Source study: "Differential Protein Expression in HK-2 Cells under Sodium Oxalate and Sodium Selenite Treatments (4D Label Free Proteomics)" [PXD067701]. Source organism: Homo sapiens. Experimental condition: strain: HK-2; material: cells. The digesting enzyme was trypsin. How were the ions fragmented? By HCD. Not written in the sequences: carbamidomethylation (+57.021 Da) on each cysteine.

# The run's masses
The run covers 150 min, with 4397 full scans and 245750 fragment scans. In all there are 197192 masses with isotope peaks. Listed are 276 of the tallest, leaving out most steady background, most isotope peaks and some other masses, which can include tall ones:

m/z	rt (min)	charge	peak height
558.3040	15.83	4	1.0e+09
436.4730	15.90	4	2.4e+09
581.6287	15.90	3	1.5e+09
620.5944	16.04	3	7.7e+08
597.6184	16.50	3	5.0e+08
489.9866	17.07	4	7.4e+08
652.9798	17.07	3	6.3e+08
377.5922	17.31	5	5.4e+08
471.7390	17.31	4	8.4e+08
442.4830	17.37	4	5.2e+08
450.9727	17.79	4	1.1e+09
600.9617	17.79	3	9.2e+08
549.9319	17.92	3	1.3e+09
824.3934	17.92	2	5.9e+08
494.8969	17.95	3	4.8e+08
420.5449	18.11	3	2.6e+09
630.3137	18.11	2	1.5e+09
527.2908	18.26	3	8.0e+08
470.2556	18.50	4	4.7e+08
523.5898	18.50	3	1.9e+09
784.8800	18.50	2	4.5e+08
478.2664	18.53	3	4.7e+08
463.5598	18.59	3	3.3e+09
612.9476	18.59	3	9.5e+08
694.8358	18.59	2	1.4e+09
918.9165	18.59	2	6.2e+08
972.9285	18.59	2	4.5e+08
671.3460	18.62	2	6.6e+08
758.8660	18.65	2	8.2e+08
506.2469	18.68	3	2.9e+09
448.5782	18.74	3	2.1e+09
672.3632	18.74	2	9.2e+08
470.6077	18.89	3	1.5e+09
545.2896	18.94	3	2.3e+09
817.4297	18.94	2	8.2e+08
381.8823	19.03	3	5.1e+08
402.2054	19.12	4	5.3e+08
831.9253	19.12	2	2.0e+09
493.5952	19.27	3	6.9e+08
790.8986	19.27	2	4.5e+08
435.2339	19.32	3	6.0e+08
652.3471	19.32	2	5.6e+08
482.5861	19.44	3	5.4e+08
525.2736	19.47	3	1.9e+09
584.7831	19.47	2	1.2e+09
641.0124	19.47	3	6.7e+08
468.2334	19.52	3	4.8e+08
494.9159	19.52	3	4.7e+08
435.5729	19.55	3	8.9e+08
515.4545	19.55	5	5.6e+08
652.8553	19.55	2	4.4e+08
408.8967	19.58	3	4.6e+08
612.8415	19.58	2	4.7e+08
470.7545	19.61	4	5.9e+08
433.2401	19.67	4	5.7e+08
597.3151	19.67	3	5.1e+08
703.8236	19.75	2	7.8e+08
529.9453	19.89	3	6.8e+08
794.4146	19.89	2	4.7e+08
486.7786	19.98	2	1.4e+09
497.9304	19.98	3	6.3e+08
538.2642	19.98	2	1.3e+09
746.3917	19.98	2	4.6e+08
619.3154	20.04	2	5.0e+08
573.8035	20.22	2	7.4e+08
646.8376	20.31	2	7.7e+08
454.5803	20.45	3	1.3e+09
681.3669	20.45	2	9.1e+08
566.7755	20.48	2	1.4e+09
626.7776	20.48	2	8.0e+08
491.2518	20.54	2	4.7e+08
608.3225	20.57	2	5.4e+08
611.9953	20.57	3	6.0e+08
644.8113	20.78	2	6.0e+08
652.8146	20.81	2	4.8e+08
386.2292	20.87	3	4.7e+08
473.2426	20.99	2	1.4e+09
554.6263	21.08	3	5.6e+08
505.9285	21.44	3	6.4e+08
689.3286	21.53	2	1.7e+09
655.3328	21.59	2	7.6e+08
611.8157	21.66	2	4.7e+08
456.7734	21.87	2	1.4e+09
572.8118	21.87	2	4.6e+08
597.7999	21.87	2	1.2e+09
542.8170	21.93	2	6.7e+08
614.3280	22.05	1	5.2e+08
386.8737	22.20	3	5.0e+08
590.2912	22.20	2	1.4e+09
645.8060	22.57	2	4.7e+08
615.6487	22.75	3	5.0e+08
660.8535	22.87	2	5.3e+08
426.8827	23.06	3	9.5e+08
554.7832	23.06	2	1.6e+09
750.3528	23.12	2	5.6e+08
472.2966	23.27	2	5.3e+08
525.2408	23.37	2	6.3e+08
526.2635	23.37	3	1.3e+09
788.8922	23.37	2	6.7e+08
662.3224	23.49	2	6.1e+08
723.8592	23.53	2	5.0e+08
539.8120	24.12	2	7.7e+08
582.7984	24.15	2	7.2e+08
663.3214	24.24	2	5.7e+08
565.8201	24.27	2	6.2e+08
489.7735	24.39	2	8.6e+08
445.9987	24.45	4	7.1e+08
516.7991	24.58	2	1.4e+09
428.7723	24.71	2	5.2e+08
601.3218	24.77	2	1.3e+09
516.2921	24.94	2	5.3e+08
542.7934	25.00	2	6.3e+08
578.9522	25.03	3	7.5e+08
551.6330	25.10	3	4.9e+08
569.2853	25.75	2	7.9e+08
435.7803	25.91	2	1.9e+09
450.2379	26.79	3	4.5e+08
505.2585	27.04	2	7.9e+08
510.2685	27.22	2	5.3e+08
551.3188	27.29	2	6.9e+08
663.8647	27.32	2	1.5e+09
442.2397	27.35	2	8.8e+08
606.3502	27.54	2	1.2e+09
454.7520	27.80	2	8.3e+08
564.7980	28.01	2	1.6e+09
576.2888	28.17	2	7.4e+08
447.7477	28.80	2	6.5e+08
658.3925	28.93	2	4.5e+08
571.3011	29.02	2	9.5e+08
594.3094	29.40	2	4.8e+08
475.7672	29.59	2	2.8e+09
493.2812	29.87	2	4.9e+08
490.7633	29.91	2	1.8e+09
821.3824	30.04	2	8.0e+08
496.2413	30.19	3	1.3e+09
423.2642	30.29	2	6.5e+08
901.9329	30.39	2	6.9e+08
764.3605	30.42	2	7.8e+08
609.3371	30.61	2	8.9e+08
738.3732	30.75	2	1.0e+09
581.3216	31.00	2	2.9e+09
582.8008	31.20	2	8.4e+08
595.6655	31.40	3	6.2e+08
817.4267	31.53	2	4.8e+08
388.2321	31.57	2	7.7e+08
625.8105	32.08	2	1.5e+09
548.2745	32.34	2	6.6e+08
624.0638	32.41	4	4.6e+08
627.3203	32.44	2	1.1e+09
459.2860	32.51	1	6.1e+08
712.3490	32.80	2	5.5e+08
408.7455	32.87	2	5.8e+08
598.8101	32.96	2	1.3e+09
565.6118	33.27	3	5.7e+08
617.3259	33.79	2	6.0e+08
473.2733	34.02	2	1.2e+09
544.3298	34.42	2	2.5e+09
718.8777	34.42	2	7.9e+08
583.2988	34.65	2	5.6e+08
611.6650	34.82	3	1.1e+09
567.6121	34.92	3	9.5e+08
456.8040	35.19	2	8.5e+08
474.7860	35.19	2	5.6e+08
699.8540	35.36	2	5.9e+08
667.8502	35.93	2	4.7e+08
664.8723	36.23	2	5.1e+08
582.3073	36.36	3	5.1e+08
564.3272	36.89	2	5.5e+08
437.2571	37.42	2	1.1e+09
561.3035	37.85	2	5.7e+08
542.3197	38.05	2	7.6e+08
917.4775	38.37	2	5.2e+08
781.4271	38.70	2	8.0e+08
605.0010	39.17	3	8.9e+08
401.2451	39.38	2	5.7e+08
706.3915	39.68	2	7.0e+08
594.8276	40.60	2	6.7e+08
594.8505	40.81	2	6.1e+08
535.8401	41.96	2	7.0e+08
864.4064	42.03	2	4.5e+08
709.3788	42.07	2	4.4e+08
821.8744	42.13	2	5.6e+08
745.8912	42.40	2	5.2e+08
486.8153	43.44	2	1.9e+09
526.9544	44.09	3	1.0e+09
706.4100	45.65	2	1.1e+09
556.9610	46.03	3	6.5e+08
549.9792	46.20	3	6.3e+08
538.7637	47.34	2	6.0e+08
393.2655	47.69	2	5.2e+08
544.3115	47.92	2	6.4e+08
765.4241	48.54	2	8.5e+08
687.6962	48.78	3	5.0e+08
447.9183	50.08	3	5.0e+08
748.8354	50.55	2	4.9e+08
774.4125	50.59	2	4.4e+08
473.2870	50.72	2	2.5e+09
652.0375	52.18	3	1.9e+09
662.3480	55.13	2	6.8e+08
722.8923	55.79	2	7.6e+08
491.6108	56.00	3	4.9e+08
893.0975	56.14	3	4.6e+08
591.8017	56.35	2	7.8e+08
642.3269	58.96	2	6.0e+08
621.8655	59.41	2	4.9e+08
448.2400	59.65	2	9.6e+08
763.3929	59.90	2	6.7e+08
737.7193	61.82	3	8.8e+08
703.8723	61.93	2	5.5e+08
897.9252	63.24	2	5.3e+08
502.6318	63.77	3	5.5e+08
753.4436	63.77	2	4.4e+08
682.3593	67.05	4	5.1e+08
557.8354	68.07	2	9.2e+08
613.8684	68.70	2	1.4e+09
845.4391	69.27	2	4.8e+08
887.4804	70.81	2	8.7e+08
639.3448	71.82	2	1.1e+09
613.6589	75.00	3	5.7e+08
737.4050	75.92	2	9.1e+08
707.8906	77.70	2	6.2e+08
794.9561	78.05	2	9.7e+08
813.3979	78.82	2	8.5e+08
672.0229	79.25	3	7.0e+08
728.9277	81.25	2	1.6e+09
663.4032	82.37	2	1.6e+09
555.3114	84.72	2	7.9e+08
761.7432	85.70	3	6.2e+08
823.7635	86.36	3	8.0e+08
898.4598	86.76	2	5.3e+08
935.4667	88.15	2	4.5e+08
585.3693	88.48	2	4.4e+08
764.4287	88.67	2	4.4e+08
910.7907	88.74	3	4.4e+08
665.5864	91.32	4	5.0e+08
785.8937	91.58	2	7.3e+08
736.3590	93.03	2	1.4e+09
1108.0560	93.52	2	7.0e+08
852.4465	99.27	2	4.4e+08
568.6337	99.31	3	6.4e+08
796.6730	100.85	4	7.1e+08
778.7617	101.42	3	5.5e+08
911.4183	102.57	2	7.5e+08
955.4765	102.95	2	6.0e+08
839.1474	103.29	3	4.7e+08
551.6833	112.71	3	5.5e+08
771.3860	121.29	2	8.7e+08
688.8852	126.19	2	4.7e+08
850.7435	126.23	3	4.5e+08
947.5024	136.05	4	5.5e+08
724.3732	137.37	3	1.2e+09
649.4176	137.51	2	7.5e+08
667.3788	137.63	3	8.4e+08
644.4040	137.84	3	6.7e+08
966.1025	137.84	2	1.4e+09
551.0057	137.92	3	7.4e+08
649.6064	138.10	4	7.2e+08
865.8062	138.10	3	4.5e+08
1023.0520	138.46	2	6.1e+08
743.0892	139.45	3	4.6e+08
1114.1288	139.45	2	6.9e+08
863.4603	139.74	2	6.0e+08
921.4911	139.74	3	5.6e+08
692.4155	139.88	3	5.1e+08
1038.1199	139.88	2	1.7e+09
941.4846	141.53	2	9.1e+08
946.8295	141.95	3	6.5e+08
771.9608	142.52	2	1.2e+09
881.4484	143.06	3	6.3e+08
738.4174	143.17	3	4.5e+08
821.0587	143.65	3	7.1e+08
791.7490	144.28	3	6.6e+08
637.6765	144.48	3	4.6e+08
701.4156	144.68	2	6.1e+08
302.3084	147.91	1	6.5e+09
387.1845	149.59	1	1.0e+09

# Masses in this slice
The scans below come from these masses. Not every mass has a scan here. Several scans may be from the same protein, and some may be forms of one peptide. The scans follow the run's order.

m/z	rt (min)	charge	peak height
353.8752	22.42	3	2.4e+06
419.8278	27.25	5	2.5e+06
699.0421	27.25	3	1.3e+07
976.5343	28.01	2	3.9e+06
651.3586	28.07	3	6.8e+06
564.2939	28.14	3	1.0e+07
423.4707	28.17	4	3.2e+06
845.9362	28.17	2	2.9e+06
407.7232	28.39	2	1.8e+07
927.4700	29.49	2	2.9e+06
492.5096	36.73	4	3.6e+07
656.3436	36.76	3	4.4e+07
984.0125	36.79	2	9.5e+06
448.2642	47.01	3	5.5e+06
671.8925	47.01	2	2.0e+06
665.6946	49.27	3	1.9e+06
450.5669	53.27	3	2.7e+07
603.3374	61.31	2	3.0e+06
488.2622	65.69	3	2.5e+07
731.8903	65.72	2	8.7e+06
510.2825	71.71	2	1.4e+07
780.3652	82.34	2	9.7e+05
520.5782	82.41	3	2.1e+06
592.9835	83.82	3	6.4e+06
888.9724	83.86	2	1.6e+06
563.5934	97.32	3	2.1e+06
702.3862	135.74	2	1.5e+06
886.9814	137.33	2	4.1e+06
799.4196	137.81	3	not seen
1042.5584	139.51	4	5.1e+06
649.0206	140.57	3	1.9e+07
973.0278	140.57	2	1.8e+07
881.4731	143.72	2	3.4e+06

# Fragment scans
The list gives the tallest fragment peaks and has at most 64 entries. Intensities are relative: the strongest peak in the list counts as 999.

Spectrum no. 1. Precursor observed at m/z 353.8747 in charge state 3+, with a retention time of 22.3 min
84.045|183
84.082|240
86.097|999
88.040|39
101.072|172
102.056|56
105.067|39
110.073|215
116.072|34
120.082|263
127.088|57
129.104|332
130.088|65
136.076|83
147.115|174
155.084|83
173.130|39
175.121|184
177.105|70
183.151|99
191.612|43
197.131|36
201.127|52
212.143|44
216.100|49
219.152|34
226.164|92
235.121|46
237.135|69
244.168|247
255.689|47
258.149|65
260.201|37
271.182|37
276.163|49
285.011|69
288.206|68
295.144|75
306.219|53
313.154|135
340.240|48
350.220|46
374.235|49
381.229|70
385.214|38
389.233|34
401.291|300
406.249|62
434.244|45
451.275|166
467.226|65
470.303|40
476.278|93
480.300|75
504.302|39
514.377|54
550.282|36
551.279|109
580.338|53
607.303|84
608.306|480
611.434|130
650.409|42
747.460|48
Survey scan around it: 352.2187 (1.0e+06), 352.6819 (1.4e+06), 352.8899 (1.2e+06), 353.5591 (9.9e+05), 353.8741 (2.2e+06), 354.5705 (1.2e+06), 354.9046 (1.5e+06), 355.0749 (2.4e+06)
Best candidate: PSQPGLVHPK (prob. 0.99)
Annotation: 84.045 [immonium Q-NH3]; 84.082 [immonium K-NH3]; 86.097 [immonium L/I]; 101.072 [immonium Q]; 110.073 [immonium H]; 129.104 [y1-H2O]; 130.088 [y1-NH3]; 147.115 [y1]; 244.168 [y2]; 295.144 [b3-H2O]; 313.154 [b3]; 350.220 [int LVH]; 374.235 [y7^2]; 381.229 [y3]; 467.226 [b5]; 480.300 [y4]; 504.302 [int PGLVH]; 650.409 [y6]; 747.460 [y7]

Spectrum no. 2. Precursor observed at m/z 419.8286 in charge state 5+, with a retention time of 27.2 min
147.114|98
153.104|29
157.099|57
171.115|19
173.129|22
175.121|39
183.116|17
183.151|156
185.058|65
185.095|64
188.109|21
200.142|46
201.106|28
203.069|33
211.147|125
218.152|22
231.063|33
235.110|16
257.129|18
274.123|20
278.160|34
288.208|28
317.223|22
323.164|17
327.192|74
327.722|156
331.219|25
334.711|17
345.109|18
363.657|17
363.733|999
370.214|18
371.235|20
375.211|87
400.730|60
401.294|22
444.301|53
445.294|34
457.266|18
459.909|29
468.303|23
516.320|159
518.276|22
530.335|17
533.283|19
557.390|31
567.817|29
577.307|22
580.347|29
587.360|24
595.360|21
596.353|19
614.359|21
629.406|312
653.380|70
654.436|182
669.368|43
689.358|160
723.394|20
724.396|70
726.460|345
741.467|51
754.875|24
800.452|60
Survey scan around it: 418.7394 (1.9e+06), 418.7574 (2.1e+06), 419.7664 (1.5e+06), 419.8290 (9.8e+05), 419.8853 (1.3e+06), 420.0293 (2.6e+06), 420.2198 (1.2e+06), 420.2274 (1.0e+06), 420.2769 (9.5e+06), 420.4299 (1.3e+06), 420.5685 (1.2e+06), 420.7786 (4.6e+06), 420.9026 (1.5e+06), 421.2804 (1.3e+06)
Best candidate: KLYEQHHVVQDMLVPMK (prob. 0.90)
Annotation: 147.114 [y1]; 188.109 [y3^2]; 278.160 [y2]; 323.164 [b5-NH3^2]; 375.211 [y3]; 459.909 [b11^3]; 518.276 [b8^2]; 567.817 [b9^2]; 587.360 [y5]; 689.358 [b11^2]; 754.875 [b12^2]

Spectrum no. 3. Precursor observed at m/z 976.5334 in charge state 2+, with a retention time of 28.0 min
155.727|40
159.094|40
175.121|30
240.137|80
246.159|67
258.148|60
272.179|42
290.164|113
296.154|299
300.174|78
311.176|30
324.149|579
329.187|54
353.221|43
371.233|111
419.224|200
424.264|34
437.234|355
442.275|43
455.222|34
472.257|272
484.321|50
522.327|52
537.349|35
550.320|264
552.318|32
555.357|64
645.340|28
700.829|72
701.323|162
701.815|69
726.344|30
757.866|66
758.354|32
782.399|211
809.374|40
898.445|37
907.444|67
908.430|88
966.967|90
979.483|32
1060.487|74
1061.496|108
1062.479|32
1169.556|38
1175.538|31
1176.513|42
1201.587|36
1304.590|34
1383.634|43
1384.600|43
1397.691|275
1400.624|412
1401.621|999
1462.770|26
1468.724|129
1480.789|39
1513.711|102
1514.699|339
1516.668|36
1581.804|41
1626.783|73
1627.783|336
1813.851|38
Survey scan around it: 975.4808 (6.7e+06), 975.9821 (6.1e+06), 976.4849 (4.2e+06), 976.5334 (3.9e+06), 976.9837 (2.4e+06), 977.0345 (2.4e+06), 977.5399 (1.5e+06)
Best candidate: EKLIAPVAEEEATVPNNK (prob. 0.90)
Annotation: 240.137 [b2-H2O]; 258.148 [b2]; 311.176 [int VPN]; 353.221 [b3-H2O]; 371.233 [b3]; 455.222 [y4-NH3]; 472.257 [y4]; 484.321 [b4]; 537.349 [b5-H2O]; 555.357 [b5]; 726.344 [y14-NH3^2]; 782.399 [y15-H2O^2]; 1201.587 [y11]; 1397.691 [y13]; 1462.770 [b14-H2O]; 1468.724 [y14]; 1480.789 [b14]; 1581.804 [y15]
Probable second peptide in the scan: HWILPQDYDHAQAEAR [z=2] - 175.121 [y1]; 246.159 [y2]; 324.149 [b2]; 437.234 [b3]; 550.320 [b4]; 645.340 [y6]; 1060.487 [y9]; 1513.711 [y13]

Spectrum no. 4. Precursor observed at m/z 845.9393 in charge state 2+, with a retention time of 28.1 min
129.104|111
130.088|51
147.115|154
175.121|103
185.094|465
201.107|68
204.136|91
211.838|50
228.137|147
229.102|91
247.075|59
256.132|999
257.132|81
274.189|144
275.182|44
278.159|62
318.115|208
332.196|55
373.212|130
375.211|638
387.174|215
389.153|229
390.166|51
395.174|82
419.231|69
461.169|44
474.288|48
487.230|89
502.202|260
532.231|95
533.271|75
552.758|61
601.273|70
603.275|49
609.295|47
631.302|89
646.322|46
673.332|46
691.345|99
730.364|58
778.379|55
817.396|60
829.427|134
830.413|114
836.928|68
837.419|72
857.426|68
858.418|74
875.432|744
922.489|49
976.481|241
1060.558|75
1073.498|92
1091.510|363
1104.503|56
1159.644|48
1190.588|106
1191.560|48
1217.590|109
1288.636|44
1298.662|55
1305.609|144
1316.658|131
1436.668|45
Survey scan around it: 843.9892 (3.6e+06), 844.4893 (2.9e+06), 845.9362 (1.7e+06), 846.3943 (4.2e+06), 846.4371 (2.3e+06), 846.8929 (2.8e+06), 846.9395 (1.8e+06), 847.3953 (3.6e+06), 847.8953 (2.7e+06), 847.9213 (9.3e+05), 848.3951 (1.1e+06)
Relative to scan 2, this peptide measures about 404.24 Da lighter. Shared peaks include that scan's y1, y2 and y3. Shifted by that mass, divided by the ion's charge: that scan's b11^2 to 487.230 (b8^2 here), b12^2 to 552.758 (b9^2 here).
Best candidate: EQHHVVQDMLVPMK (prob. 0.99)
Annotation: 129.104 [y1-H2O]; 130.088 [y1-NH3]; 147.115 [y1]; 278.159 [y2]; 375.211 [y3]; 395.174 [b3]; 474.288 [y4]; 487.230 [b8^2]; 532.231 [b4]; 552.758 [b9^2]; 609.295 [b10^2]; 631.302 [b5]; 730.364 [b6]; 836.928 [p-H2O^2]; 837.419 [p-NH3^2]; 858.418 [b7]; 1060.558 [y9]; 1104.503 [b9]; 1159.644 [y10]; 1217.590 [b10]; 1298.662 [b11-H2O]; 1316.658 [b11]

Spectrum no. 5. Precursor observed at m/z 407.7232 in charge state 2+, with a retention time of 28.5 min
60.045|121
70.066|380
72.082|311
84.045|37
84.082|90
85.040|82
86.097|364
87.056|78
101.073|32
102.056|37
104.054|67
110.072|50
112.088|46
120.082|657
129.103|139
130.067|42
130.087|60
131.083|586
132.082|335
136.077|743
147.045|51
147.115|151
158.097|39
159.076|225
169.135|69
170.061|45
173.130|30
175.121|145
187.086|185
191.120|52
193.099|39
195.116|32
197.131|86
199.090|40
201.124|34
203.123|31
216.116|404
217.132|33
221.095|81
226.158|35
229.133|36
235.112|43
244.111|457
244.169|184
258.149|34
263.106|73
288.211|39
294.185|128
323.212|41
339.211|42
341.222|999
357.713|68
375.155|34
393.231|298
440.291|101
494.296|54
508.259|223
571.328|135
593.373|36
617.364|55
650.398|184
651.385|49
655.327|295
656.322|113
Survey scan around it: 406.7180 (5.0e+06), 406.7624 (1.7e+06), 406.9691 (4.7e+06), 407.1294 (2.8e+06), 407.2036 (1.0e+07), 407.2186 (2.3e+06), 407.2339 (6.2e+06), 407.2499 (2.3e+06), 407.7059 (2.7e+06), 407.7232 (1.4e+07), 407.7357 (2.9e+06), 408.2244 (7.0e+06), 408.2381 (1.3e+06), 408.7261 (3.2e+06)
Best candidate: GWMVPPK (prob. 0.98)
Annotation: 70.066 [immonium P]; 72.082 [immonium V]; 84.082 [immonium K-NH3]; 104.054 [immonium M]; 129.103 [y1-H2O]; 130.087 [y1-NH3]; 147.115 [y1]; 216.116 [a2]; 226.158 [y2-H2O]; 244.111 [b2]; 244.169 [y2]; 294.185 [int VPP]; 323.212 [y3-H2O]; 341.222 [y3]; 375.155 [b3]; 440.291 [y4]; 571.328 [y5]

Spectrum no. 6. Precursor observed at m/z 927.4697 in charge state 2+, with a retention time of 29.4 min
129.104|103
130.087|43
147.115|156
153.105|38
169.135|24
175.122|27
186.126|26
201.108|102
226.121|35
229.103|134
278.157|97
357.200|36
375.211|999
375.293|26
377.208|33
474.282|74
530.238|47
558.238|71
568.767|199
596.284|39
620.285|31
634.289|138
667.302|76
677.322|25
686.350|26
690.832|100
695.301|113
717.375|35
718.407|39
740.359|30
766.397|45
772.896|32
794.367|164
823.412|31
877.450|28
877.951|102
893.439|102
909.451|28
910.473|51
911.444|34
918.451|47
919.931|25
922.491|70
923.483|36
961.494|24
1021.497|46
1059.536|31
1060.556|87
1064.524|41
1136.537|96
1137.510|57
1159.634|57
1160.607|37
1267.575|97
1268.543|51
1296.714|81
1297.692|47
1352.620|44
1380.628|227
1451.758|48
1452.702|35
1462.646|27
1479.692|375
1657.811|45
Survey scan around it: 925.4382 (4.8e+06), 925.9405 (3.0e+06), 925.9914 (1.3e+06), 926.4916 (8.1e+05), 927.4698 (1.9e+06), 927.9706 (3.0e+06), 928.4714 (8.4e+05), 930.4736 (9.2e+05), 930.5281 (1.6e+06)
Relative to scan 4, this peptide measures about 163.06 Da heavier. The peaks in common include that scan's y1, y2, y3, y4, y9 and y10. Shifted by that mass: scan 4's b3 to 558.238 (b4 here), b4 to 695.301 (b5 here), b5 to 794.367 (b6 here), b6 to 893.439 (b7 here), b7 to 1021.497 (b8 here).
Best candidate: YEQHHVVQDMLVPMK (prob. 0.99)
Annotation: 129.104 [y1-H2O]; 130.087 [y1-NH3]; 147.115 [y1]; 201.108 [int PM-CO]; 229.103 [int PM]; 278.157 [y2]; 357.200 [y3-H2O]; 375.211 [y3]; 474.282 [y4]; 558.238 [b4]; 568.767 [b9^2]; 634.289 [b10^2]; 667.302 [a5]; 690.832 [b11^2]; 695.301 [b5]; 717.375 [y12^2]; 718.407 [y6]; 740.359 [b12^2]; 772.896 [y13-NH3^2]; 794.367 [b6]; 893.439 [b7]; 918.451 [p-H2O^2]; 961.494 [y8]; 1021.497 [b8]; 1060.556 [y9]; 1136.537 [b9]; 1159.634 [y10]; 1267.575 [b10]

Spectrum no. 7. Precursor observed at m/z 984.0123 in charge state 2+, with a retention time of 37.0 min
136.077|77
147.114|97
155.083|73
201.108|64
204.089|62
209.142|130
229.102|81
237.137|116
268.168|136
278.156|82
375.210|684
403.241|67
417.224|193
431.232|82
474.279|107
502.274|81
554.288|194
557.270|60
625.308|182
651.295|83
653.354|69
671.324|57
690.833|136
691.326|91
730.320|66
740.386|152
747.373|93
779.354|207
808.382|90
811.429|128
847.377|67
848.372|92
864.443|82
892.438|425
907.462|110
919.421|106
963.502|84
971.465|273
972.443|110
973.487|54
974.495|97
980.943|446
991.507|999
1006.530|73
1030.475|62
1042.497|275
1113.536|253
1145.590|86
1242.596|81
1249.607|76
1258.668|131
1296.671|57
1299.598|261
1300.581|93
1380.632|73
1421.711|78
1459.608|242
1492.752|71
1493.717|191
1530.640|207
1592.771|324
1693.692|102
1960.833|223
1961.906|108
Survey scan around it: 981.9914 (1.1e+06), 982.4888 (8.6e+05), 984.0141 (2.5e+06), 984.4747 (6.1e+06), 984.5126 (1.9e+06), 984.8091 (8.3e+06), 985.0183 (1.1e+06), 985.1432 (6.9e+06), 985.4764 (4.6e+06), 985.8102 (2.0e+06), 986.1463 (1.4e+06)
Relative to scan 6, the neutral mass is about 113.09 Da heavier. Shared peaks include scan 6's y1, y2, y3 and y4. Moved by the same mass: scan 6's b4 to 671.324 (b5 here), b5 to 808.382 (b6 here), b6 to 907.462 (b7 here), b7 to 1006.530 (b8 here), b9 to 1249.607 (b10 here).
Best candidate: LYEQHHVVQDMLVPMK (prob. 0.99)
Annotation: 136.077 [immonium Y]; 147.114 [y1]; 278.156 [y2]; 375.210 [y3]; 474.279 [y4]; 625.308 [b10^2]; 671.324 [b5]; 690.833 [b11^2]; 747.373 [b12^2]; 808.382 [b6]; 907.462 [b7]; 1006.530 [b8]; 1249.607 [b10]; 1380.632 [b11]; 1493.717 [b12]
Probable second peptide in the scan: HVNGQDQIVPGLYACGEAACASVHGANR [z=3] - 237.137 [b2]; 417.224 [y4]; 554.288 [y5]; 651.295 [b6]; 653.354 [y6]; 740.386 [y7]; 779.354 [b7]; 811.429 [y8]; 892.438 [b8]; 991.507 [b9]; 1042.497 [y10]; 1113.536 [y11]; 1258.668 [b12]; 1299.598 [y13]

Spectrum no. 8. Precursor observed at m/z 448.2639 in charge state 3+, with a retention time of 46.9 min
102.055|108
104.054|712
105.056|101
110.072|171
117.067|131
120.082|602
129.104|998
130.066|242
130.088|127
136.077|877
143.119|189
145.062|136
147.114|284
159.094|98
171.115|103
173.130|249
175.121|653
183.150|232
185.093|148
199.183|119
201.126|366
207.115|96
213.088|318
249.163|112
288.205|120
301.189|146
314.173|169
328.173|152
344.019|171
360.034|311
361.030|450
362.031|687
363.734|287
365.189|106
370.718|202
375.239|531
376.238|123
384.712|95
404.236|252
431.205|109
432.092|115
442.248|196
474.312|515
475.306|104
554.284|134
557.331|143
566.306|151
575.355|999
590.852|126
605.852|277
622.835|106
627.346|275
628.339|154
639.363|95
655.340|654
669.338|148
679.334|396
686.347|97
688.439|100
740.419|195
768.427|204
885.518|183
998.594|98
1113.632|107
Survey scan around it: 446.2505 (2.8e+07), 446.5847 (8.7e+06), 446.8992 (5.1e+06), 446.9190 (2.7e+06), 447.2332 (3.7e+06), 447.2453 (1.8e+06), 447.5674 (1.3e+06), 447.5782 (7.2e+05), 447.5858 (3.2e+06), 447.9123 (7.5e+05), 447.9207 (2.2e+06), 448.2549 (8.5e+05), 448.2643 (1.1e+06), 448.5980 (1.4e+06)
Best candidate: TGRPGWLTVSLR (prob. 0.99)
Annotation: 159.094 [immonium W]; 175.121 [y1]; 288.205 [y2]; 328.173 [b6^2]; 375.239 [y3]; 384.712 [b7^2]; 474.312 [y4]; 575.355 [y5]; 627.346 [a6]; 655.340 [b6]; 688.439 [y6]; 768.427 [b7]

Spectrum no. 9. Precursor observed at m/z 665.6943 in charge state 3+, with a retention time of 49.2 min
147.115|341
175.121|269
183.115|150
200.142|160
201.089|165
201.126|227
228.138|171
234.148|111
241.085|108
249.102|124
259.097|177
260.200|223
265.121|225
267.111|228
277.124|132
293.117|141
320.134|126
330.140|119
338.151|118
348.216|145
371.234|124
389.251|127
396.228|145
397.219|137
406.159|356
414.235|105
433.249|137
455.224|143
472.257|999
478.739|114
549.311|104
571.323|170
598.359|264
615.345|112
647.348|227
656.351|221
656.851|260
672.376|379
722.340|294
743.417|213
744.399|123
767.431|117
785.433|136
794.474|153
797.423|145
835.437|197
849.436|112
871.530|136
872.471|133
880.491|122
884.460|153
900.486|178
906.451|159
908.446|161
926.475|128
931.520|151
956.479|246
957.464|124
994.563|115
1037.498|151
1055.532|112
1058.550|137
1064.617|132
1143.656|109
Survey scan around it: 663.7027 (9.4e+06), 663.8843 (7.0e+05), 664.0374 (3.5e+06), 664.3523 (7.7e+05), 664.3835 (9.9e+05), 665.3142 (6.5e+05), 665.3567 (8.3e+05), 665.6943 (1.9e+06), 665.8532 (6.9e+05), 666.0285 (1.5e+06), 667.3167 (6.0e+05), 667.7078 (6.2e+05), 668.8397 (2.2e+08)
Relative to scan 3, the neutral mass is about 43.01 Da heavier. Shared peaks include scan 3's y4. Moved by the same mass: scan 3's b3 to 414.235, b5 to 598.359.
Best candidate: EK(carb)LIAPVAEEEATVPNNK (prob. 0.75); alternatively (carb)-EKLIAPVAEEEATVPNNK (prob. 0.15)
The doubt is over which residue is modified.
Annotation for the first candidate: 147.115 [y1]; 348.216 [b6^2]; 396.228 [b3-H2O]; 414.235 [b3]; 455.224 [y4-NH3]; 472.257 [y4]; 571.323 [y5]; 598.359 [b5]; 672.376 [y6]; 743.417 [y7]; 794.474 [b7]; 994.563 [b9]

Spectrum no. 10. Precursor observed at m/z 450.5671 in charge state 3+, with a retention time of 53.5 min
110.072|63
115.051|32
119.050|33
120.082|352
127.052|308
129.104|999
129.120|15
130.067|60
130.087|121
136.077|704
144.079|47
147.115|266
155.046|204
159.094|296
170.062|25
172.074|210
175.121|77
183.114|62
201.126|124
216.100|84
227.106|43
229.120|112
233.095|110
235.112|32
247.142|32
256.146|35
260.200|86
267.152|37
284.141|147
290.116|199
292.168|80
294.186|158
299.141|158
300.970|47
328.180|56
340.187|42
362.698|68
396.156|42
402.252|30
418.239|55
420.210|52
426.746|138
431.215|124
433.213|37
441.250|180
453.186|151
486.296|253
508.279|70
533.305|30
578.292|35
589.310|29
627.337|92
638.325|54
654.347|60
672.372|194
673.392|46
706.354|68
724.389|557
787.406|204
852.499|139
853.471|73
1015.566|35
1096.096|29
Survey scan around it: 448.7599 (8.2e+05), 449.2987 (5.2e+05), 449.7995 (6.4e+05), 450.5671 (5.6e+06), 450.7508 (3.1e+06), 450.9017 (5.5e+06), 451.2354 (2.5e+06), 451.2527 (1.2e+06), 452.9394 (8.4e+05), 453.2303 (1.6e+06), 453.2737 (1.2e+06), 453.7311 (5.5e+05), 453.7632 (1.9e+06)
Best candidate: GNYYKPWFFK (prob. 0.99)
Annotation: 120.082 [immonium F]; 129.104 [y1-H2O]; 130.087 [y1-NH3]; 136.077 [immonium Y]; 144.079 [a2]; 147.115 [y1]; 155.046 [b2-NH3]; 159.094 [immonium W]; 172.074 [b2]; 256.146 [int PW-CO]; 284.141 [int PW]; 292.168 [int YK]; 294.186 [y2]; 362.698 [y5^2]; 418.239 [y6-NH3^2]; 426.746 [y6^2]; 431.215 [int PWF]; 441.250 [y3]; 508.279 [y7^2]; 627.337 [y4]; 638.325 [y9-NH3^2]; 724.389 [y5]

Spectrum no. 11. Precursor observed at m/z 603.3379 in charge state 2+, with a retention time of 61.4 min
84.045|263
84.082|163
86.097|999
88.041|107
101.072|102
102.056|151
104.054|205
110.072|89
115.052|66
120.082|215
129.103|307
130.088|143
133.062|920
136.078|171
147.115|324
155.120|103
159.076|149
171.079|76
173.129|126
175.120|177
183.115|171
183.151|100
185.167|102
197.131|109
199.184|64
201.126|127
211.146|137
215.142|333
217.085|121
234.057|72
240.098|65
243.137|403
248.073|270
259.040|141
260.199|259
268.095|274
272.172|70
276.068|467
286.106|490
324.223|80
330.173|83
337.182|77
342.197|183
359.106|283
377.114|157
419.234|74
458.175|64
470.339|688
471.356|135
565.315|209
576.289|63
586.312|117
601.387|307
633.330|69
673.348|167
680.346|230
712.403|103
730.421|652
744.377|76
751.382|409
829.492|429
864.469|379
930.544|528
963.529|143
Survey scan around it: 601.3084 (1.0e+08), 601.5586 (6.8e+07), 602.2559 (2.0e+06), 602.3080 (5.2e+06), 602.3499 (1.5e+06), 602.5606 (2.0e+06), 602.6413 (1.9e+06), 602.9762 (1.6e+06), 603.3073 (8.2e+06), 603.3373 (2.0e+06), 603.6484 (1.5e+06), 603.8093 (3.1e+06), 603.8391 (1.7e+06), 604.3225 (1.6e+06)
Best candidate: ELVLADGSFVR (prob. 0.99)
Annotation: 84.045 [immonium E-H2O]; 86.097 [immonium L/I]; 88.041 [immonium D]; 102.056 [a1]; 120.082 [immonium F]; 175.120 [y1]; 215.142 [a2]; 243.137 [b2]; 342.197 [b3]; 565.315 [y5]; 680.346 [y6]; 751.382 [y7]; 864.469 [y8]; 963.529 [y9]

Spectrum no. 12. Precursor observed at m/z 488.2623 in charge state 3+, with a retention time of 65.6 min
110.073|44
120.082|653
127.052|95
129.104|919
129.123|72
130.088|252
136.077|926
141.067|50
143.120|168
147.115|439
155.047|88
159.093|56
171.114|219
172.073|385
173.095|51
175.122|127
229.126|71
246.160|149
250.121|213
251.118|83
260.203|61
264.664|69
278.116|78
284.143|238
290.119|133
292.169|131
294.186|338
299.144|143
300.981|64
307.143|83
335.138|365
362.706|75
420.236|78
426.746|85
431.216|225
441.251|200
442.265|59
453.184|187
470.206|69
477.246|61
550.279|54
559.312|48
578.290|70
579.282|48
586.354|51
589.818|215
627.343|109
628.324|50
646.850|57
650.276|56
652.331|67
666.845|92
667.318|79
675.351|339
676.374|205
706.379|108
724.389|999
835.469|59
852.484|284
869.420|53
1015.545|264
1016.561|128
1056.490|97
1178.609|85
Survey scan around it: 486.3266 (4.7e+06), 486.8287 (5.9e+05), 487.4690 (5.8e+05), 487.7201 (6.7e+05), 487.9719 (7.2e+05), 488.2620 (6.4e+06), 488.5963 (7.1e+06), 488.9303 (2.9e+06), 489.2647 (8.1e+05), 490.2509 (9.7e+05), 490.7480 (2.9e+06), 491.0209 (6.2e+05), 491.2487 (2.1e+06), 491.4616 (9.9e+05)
Relative to scan 10, this peptide measures about 113.09 Da heavier. Shared peaks include scan 10's y1, y2, y3, y4, y5 and y6^2.
Best candidate: IGNYYKPWFFK (prob. 0.99)
Annotation: 120.082 [immonium F]; 129.104 [y1-H2O]; 130.088 [y1-NH3]; 136.077 [immonium Y]; 143.120 [a2]; 147.115 [y1]; 159.093 [immonium W]; 171.114 [b2]; 172.073 [int GN]; 250.121 [int NY-CO]; 278.116 [int NY]; 284.143 [int PW]; 292.169 [int YK]; 294.186 [y2]; 335.138 [int GNY]; 426.746 [y6^2]; 441.251 [y3]; 589.818 [y8^2]; 627.343 [y4]; 675.351 [y10^2]; 724.389 [y5]; 835.469 [y6-NH3]; 852.484 [y6]; 1015.545 [y7]; 1178.609 [y8]

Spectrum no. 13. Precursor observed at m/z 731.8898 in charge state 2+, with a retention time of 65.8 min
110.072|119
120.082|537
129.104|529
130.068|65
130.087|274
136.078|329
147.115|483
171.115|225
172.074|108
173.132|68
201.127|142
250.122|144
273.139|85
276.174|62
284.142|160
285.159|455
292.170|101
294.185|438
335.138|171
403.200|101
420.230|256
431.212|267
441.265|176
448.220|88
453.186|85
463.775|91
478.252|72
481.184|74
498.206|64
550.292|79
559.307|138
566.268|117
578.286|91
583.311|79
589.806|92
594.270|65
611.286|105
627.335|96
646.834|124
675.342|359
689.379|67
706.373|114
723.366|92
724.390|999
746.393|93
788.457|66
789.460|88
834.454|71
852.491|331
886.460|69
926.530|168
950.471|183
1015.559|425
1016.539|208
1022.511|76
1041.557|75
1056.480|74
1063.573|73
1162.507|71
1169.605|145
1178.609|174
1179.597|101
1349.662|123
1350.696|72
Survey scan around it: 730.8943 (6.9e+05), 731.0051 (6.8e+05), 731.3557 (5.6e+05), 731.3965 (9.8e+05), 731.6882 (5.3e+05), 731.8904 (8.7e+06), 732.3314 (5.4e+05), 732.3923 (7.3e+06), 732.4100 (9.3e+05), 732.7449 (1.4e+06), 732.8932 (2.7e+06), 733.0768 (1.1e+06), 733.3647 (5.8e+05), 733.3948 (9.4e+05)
Same neutral mass as scan 12, at another charge and at about the same time. The peaks in common include that scan's y2, y4, y5, y6, y7, y8, y8^2 and y10^2.
Best candidate: IGNYYKPWFFK (prob. 0.99)
Annotation: 120.082 [immonium F]; 129.104 [y1-H2O]; 130.087 [y1-NH3]; 136.078 [immonium Y]; 147.115 [y1]; 171.115 [b2]; 172.074 [int GN]; 276.174 [y2-H2O]; 284.142 [int PW]; 285.159 [b3]; 292.170 [int YK]; 294.185 [y2]; 335.138 [int GNY]; 420.230 [a4]; 431.212 [int PWF]; 448.220 [b4]; 498.206 [int GNYY]; 559.307 [int KPWF]; 578.286 [int PWFF]; 589.806 [y8^2]; 594.270 [b5-NH3]; 611.286 [b5]; 627.335 [y4]; 646.834 [y9^2]; 675.342 [y10^2]; 723.366 [p-NH3^2]; 724.390 [y5]; 852.491 [y6]; 1015.559 [y7]; 1022.511 [b8]; 1169.605 [b9]; 1178.609 [y8]; 1349.662 [y10]

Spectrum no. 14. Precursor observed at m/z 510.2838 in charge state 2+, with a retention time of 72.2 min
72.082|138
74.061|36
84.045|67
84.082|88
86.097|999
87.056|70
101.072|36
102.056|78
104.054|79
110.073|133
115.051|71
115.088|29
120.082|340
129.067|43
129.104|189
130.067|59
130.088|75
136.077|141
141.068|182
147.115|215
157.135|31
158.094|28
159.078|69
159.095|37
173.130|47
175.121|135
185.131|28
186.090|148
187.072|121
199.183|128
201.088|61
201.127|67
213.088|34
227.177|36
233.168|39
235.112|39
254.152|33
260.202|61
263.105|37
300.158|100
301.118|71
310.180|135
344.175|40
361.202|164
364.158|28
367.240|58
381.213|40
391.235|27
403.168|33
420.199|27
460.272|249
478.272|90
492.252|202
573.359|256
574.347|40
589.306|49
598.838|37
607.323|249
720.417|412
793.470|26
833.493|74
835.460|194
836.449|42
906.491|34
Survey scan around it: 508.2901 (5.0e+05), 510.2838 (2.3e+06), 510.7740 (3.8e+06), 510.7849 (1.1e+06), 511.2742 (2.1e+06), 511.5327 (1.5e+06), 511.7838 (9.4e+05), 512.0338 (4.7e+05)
Best candidate: ADLIESMLK (prob. 0.99)
Annotation: 84.045 [immonium E-H2O]; 84.082 [immonium K-NH3]; 86.097 [immonium L/I]; 102.056 [immonium E]; 104.054 [immonium M]; 129.104 [y1-H2O]; 130.088 [y1-NH3]; 147.115 [y1]; 159.078 [a2]; 187.072 [b2]; 260.202 [y2]; 300.158 [b3]; 391.235 [y3]; 460.272 [y4-H2O]; 478.272 [y4]; 589.306 [y5-H2O]; 607.323 [y5]; 720.417 [y6]; 833.493 [y7]

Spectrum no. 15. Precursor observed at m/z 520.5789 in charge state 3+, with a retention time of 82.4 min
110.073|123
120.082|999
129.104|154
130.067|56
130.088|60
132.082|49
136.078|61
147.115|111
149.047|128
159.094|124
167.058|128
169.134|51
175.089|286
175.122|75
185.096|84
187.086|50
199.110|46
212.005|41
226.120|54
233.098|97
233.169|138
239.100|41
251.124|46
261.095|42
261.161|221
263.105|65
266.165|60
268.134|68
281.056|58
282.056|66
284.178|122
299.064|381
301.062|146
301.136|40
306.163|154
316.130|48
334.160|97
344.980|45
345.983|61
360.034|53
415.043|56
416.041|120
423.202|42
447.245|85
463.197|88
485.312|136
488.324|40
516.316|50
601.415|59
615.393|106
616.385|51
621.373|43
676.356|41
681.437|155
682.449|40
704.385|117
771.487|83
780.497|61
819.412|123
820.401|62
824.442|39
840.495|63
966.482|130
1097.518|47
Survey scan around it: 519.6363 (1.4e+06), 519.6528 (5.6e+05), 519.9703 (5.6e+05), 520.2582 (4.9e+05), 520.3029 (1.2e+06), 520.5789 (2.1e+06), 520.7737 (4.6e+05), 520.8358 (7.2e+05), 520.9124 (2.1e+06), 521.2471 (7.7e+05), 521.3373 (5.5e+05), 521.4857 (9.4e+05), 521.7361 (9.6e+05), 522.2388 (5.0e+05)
Best candidate: FWEMFDGSLYHK (prob. 0.95)
Annotation: 110.073 [immonium H]; 120.082 [immonium F]; 129.104 [y1-H2O]; 130.088 [y1-NH3]; 136.078 [immonium Y]; 147.115 [y1]; 159.094 [immonium W]; 266.165 [y2-H2O]; 284.178 [y2]; 306.163 [a2]; 334.160 [b2]; 447.245 [y3]; 463.197 [b3]; 704.385 [y6]; 819.412 [y7]; 966.482 [y8]; 1097.518 [y9]

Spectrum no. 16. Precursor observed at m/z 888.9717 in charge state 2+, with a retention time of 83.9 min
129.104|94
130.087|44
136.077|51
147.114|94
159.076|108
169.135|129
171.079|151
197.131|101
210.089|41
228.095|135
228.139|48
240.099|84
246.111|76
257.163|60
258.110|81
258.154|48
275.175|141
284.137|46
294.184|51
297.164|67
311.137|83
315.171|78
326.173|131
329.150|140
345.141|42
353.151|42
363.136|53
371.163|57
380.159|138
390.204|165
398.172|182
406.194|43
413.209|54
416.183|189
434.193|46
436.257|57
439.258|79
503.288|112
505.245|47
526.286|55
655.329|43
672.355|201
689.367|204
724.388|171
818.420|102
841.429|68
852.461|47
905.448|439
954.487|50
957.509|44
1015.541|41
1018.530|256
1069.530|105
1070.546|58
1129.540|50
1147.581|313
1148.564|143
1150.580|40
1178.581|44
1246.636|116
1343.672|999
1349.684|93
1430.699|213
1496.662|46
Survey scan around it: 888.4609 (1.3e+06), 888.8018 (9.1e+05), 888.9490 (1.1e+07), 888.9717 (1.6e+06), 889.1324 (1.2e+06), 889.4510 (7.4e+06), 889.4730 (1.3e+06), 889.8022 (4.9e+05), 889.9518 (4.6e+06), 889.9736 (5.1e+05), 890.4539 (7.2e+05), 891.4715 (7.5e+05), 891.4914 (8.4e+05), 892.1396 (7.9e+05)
Compared with scan 12, this peptide measures about 314.16 Da heavier. The peaks in common include scan 12's y1, y2, y5 and y7.
Best candidate: LNSIGNYYKPWFFK (prob. 0.90)
Annotation: 129.104 [y1-H2O]; 130.087 [y1-NH3]; 136.077 [immonium Y]; 147.114 [y1]; 228.139 [b2]; 294.184 [y2]; 315.171 [b3]; 724.388 [y5]; 852.461 [y6]; 1015.541 [y7]; 1150.580 [b10]; 1178.581 [y8]; 1349.684 [y10]

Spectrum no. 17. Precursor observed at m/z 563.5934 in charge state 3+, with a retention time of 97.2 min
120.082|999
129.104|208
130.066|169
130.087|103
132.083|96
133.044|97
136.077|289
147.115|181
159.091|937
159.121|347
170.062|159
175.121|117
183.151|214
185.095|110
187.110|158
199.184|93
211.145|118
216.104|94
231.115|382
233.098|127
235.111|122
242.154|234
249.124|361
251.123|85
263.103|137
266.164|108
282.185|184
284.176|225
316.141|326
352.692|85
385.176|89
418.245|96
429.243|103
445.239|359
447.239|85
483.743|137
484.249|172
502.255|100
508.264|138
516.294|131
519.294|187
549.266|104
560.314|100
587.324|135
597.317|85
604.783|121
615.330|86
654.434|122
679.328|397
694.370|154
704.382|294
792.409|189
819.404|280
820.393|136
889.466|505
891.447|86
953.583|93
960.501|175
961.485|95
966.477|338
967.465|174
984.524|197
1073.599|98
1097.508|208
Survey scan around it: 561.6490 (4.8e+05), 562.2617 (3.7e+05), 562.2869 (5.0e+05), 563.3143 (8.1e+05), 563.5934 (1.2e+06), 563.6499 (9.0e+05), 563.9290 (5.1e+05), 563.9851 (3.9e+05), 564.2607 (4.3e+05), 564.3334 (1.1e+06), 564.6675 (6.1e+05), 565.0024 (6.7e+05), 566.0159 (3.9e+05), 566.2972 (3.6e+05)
Relative to scan 15, the neutral mass is about 129.04 Da heavier. Shared peaks include that scan's y1, y2, y3, y6, y7, y8 and y9.
Best candidate: EFWEMFDGSLYHK (prob. 0.99)
Annotation: 120.082 [immonium F]; 129.104 [y1-H2O]; 130.087 [y1-NH3]; 136.077 [immonium Y]; 147.115 [y1]; 159.091 [immonium W]; 249.124 [a2]; 266.164 [y2-H2O]; 284.176 [y2]; 352.692 [y6^2]; 447.239 [y3]; 483.743 [y8^2]; 549.266 [y9^2]; 560.314 [y4]; 604.783 [y10-H2O^2]; 704.382 [y6]; 819.404 [y7]; 966.477 [y8]; 1097.508 [y9]

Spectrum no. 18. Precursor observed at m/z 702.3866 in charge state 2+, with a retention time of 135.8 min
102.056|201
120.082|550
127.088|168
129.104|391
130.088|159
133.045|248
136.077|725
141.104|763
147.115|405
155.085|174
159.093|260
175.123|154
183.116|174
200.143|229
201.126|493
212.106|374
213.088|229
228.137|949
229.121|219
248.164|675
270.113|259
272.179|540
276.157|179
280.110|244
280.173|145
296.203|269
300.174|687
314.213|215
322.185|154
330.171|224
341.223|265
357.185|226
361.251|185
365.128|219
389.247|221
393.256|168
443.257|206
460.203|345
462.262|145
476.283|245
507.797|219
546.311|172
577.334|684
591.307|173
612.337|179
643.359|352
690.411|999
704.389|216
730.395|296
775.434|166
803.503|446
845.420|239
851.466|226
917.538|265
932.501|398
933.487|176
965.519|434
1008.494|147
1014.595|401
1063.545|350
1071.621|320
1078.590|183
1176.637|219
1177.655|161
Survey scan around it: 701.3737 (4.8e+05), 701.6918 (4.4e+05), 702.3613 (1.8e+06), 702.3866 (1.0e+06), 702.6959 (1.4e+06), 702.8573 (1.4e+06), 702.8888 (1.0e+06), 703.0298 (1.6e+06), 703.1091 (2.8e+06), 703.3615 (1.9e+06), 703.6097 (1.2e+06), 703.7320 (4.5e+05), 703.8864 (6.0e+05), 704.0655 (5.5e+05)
Best candidate: INLMDILEVDTK (prob. 0.99)
Annotation: 102.056 [immonium E]; 129.104 [y1-H2O]; 130.088 [y1-NH3]; 147.115 [y1]; 200.143 [a2]; 228.137 [b2]; 248.164 [y2]; 341.223 [b3]; 462.262 [y4]; 591.307 [y5]; 704.389 [y6]; 932.501 [y8]; 1063.545 [y9]; 1176.637 [y10]

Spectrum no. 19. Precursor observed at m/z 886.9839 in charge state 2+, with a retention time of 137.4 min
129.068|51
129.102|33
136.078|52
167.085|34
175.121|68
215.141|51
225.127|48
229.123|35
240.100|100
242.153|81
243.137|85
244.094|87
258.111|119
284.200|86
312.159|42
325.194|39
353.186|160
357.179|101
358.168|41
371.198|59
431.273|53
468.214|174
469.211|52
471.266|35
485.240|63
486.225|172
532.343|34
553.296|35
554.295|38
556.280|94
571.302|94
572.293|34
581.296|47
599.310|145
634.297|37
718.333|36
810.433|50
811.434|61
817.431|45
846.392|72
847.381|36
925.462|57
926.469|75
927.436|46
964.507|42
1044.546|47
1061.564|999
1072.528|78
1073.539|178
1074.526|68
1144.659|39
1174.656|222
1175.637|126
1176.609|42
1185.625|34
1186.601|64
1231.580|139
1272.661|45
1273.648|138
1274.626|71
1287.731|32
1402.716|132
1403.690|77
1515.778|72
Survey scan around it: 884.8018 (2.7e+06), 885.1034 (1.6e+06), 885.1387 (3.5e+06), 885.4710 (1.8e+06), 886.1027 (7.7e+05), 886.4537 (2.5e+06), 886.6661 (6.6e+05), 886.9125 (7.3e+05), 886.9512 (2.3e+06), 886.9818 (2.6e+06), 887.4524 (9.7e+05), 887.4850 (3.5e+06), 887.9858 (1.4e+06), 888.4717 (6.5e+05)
Best candidate: ELQDIIPFGNNPIFR (prob. 0.99)
Annotation: 175.121 [y1]; 215.141 [a2]; 225.127 [b2-H2O]; 242.153 [int LQ]; 243.137 [b2]; 244.094 [int QD]; 353.186 [b3-H2O]; 357.179 [int LQD]; 371.198 [b3]; 468.214 [b4-H2O]; 486.225 [b4]; 581.296 [b5-H2O]; 599.310 [b5]; 817.431 [y7]; 964.507 [y8]; 1044.546 [y9-NH3]; 1061.564 [y9]; 1174.656 [y10]; 1287.731 [y11]

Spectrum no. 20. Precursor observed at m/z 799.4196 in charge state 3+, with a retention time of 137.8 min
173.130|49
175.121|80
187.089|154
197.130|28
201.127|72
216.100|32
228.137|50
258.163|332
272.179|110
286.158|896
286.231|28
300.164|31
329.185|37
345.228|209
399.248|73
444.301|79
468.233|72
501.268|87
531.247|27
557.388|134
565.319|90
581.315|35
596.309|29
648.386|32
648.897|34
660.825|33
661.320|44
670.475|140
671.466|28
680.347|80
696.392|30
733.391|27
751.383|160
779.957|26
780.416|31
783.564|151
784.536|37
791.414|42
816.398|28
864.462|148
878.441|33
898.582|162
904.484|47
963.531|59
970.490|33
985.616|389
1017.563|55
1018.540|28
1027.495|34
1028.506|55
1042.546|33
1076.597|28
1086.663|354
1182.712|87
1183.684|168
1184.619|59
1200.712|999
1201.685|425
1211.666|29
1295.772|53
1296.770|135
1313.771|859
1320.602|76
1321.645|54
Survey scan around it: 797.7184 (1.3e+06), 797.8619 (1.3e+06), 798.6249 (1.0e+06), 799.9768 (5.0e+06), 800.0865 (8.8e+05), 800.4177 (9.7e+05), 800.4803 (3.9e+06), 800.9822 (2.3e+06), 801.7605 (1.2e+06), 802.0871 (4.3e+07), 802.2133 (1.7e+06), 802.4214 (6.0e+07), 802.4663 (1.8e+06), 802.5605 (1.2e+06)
Compared with scan 11, the neutral mass is about 1190.58 Da heavier. Shared peaks include scan 11's y1, y5, y6, y7, y8 and y9.
Best candidate: GLFQHICTAYELVLADGSFVR (prob. 0.90)
Annotation: 175.121 [y1]; 565.319 [y5]; 680.347 [y6]; 696.392 [b6]; 751.383 [y7]; 864.462 [y8]; 963.531 [y9]; 1028.506 [b9]; 1076.597 [y10]; 1320.602 [b11]

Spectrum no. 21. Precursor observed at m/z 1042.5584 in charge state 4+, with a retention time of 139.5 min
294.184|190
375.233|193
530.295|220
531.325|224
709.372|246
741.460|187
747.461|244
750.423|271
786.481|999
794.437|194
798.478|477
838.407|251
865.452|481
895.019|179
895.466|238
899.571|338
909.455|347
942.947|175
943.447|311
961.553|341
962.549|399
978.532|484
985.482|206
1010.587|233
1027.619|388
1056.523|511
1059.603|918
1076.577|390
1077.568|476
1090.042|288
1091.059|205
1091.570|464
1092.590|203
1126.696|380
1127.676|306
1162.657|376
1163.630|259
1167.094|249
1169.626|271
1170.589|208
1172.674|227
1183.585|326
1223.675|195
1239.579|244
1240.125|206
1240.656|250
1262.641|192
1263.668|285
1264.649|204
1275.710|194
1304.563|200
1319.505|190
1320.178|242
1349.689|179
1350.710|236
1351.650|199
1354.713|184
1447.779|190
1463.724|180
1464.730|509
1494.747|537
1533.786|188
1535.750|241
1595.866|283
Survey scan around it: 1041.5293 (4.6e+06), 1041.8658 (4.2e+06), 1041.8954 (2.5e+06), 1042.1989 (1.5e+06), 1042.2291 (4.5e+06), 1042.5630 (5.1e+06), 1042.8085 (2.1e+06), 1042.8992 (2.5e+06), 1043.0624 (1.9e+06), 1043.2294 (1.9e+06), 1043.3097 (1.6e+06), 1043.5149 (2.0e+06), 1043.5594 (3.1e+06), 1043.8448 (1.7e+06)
Best candidate: CLQQALHTFQNDIHVYPIWLCPFILPSQPGLVHPK (prob. 0.60)
Annotation: 530.295 [y10^2]; 747.461 [y7]; 962.549 [y9]; 1059.603 [y10]; 1090.042 [b18^2]; 1172.674 [y11]

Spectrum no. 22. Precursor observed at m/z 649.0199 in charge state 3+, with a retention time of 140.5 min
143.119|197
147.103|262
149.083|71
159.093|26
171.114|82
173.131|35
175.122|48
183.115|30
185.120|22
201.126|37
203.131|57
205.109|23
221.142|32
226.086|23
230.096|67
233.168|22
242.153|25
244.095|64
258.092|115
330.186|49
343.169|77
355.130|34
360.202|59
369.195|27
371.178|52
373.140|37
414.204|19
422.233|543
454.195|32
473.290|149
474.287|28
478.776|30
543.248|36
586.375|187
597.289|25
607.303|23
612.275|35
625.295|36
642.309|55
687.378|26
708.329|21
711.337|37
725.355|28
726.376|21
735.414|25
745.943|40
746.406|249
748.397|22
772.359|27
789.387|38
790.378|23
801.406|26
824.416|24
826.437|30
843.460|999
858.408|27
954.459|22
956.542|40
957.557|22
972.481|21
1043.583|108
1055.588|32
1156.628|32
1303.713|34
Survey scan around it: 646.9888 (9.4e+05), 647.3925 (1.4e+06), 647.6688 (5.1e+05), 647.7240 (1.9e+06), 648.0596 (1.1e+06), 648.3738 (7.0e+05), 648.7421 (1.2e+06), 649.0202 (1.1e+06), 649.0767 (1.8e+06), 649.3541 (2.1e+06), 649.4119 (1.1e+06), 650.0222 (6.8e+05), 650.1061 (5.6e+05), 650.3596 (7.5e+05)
Best candidate: GIENEVFLSLPCILNAR (prob. 0.99)
Annotation: 143.119 [a2]; 171.114 [b2]; 173.131 [int LS-CO]; 175.122 [y1]; 183.115 [int LS-H2O]; 201.126 [int LS]; 226.086 [int EN-H2O]; 230.096 [int PC-CO]; 244.095 [int EN]; 258.092 [int PC]; 355.130 [int ENE-H2O]; 360.202 [y3]; 371.178 [int LPC]; 373.140 [int ENE]; 414.204 [b4]; 422.233 [y7^2]; 473.290 [y4]; 478.776 [y8^2]; 543.248 [b5]; 586.375 [y5]; 625.295 [b6-NH3]; 642.309 [b6]; 746.406 [y6]; 772.359 [b7-NH3]; 789.387 [b7]; 826.437 [y7-NH3]; 843.460 [y7]; 956.542 [y8]; 972.481 [b9-NH3]; 1043.583 [y9]; 1303.713 [y11]

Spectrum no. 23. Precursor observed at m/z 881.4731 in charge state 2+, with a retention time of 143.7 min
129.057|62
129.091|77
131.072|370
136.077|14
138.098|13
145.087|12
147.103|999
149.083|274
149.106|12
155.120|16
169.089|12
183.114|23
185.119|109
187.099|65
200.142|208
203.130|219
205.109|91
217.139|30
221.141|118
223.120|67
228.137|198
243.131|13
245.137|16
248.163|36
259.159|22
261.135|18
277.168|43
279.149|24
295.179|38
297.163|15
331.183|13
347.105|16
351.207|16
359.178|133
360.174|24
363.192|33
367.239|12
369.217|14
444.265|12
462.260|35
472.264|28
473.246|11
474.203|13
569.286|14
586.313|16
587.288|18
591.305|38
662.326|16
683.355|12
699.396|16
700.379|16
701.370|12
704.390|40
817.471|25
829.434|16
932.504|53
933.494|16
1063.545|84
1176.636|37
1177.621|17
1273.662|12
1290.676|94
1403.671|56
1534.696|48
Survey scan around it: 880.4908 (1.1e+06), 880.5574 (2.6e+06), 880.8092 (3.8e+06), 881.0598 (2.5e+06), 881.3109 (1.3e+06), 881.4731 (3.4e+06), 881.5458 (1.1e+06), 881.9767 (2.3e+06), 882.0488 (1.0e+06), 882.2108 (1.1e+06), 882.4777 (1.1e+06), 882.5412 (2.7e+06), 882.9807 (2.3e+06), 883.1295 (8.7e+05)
Against scan 18, this peptide measures about 358.17 Da heavier. The peaks in common include that scan's y2, y4, y5, y6, y8, y9 and y10. Moved by the same mass: scan 18's b2 to 586.313 (b5 here), b3 to 699.396 (b6 here).
Best candidate: NIMINLMDILEVDTK (prob. 0.99)
Annotation: 200.142 [a2]; 228.137 [b2]; 248.163 [y2]; 331.183 [a3]; 359.178 [b3]; 363.192 [y3]; 462.260 [y4]; 472.264 [b4]; 473.246 [int LMDI]; 569.286 [b5-NH3]; 586.313 [b5]; 591.305 [y5]; 699.396 [b6]; 704.390 [y6]; 817.471 [y7]; 932.504 [y8]; 1063.545 [y9]; 1176.636 [y10]; 1290.676 [y11]

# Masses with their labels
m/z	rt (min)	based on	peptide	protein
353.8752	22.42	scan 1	PSQPGLVHPK	DHCR24
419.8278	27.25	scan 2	KLYEQHHVVQDMLVPMK	DHCR24
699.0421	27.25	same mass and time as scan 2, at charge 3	KLYEQHHVVQDMLVPMK	DHCR24
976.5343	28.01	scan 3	EKLIAPVAEEEATVPNNK	LDHB
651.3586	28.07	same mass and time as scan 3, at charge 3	EKLIAPVAEEEATVPNNK	LDHB
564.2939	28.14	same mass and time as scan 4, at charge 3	EQHHVVQDMLVPMK	DHCR24
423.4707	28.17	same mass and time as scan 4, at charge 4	EQHHVVQDMLVPMK	DHCR24
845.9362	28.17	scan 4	EQHHVVQDMLVPMK	DHCR24
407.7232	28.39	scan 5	GWMVPPK	DHCR24
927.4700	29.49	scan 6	YEQHHVVQDMLVPMK	DHCR24
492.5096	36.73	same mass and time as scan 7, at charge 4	LYEQHHVVQDMLVPMK	DHCR24
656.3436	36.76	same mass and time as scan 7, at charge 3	LYEQHHVVQDMLVPMK	DHCR24
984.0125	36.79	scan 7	LYEQHHVVQDMLVPMK	DHCR24
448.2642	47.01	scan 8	TGRPGWLTVSLR	DHCR24
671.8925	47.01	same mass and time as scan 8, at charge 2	TGRPGWLTVSLR	DHCR24
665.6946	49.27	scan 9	EK(carb)LIAPVAEEEATVPNNK (site uncertain)	LDHB
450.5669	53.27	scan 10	GNYYKPWFFK	DHCR24
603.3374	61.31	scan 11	ELVLADGSFVR	DHCR24
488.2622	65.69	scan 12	IGNYYKPWFFK	DHCR24
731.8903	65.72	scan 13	IGNYYKPWFFK	DHCR24
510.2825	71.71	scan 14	ADLIESMLK	LDHB
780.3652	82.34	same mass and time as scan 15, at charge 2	FWEMFDGSLYHK	DHCR24
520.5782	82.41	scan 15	FWEMFDGSLYHK	DHCR24
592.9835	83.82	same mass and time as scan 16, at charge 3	LNSIGNYYKPWFFK	DHCR24
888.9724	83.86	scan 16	LNSIGNYYKPWFFK	DHCR24
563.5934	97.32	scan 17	EFWEMFDGSLYHK	DHCR24
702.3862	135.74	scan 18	INLMDILEVDTK	DHCR24
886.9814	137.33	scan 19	ELQDIIPFGNNPIFR	DHCR24
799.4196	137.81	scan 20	GLFQHICTAYELVLADGSFVR	DHCR24
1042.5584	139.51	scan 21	CLQQALHTFQNDIHVYPIWLCPFILPSQPGLVHPK (uncertain)	DHCR24, if the peptide is right
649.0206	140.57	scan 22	GIENEVFLSLPCILNAR	LDHB
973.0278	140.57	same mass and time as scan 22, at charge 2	GIENEVFLSLPCILNAR	LDHB
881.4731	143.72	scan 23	NIMINLMDILEVDTK	DHCR24

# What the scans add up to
- Scans 1, 2, 4, 5, 6, 7, 8, 10, 11, 12, 13, 15, 16, 17, 18, 19, 20 and 23: 17 peptides of Delta(24)-sterol reductase (DHCR24, Q15392). These scans cover residues 92-103, 113-127, 181-201, 293-306, 338-352, 356-362, 376-392, 418-427 and 480-492 of its 516 residues. Scan 21 may belong here too.
- Scans 3, 9, 14 and 22: 3 peptides of L-lactate dehydrogenase B chain (LDHB, P07195). These scans cover residues 6-23, 258-266 and 283-299 of its 334 residues.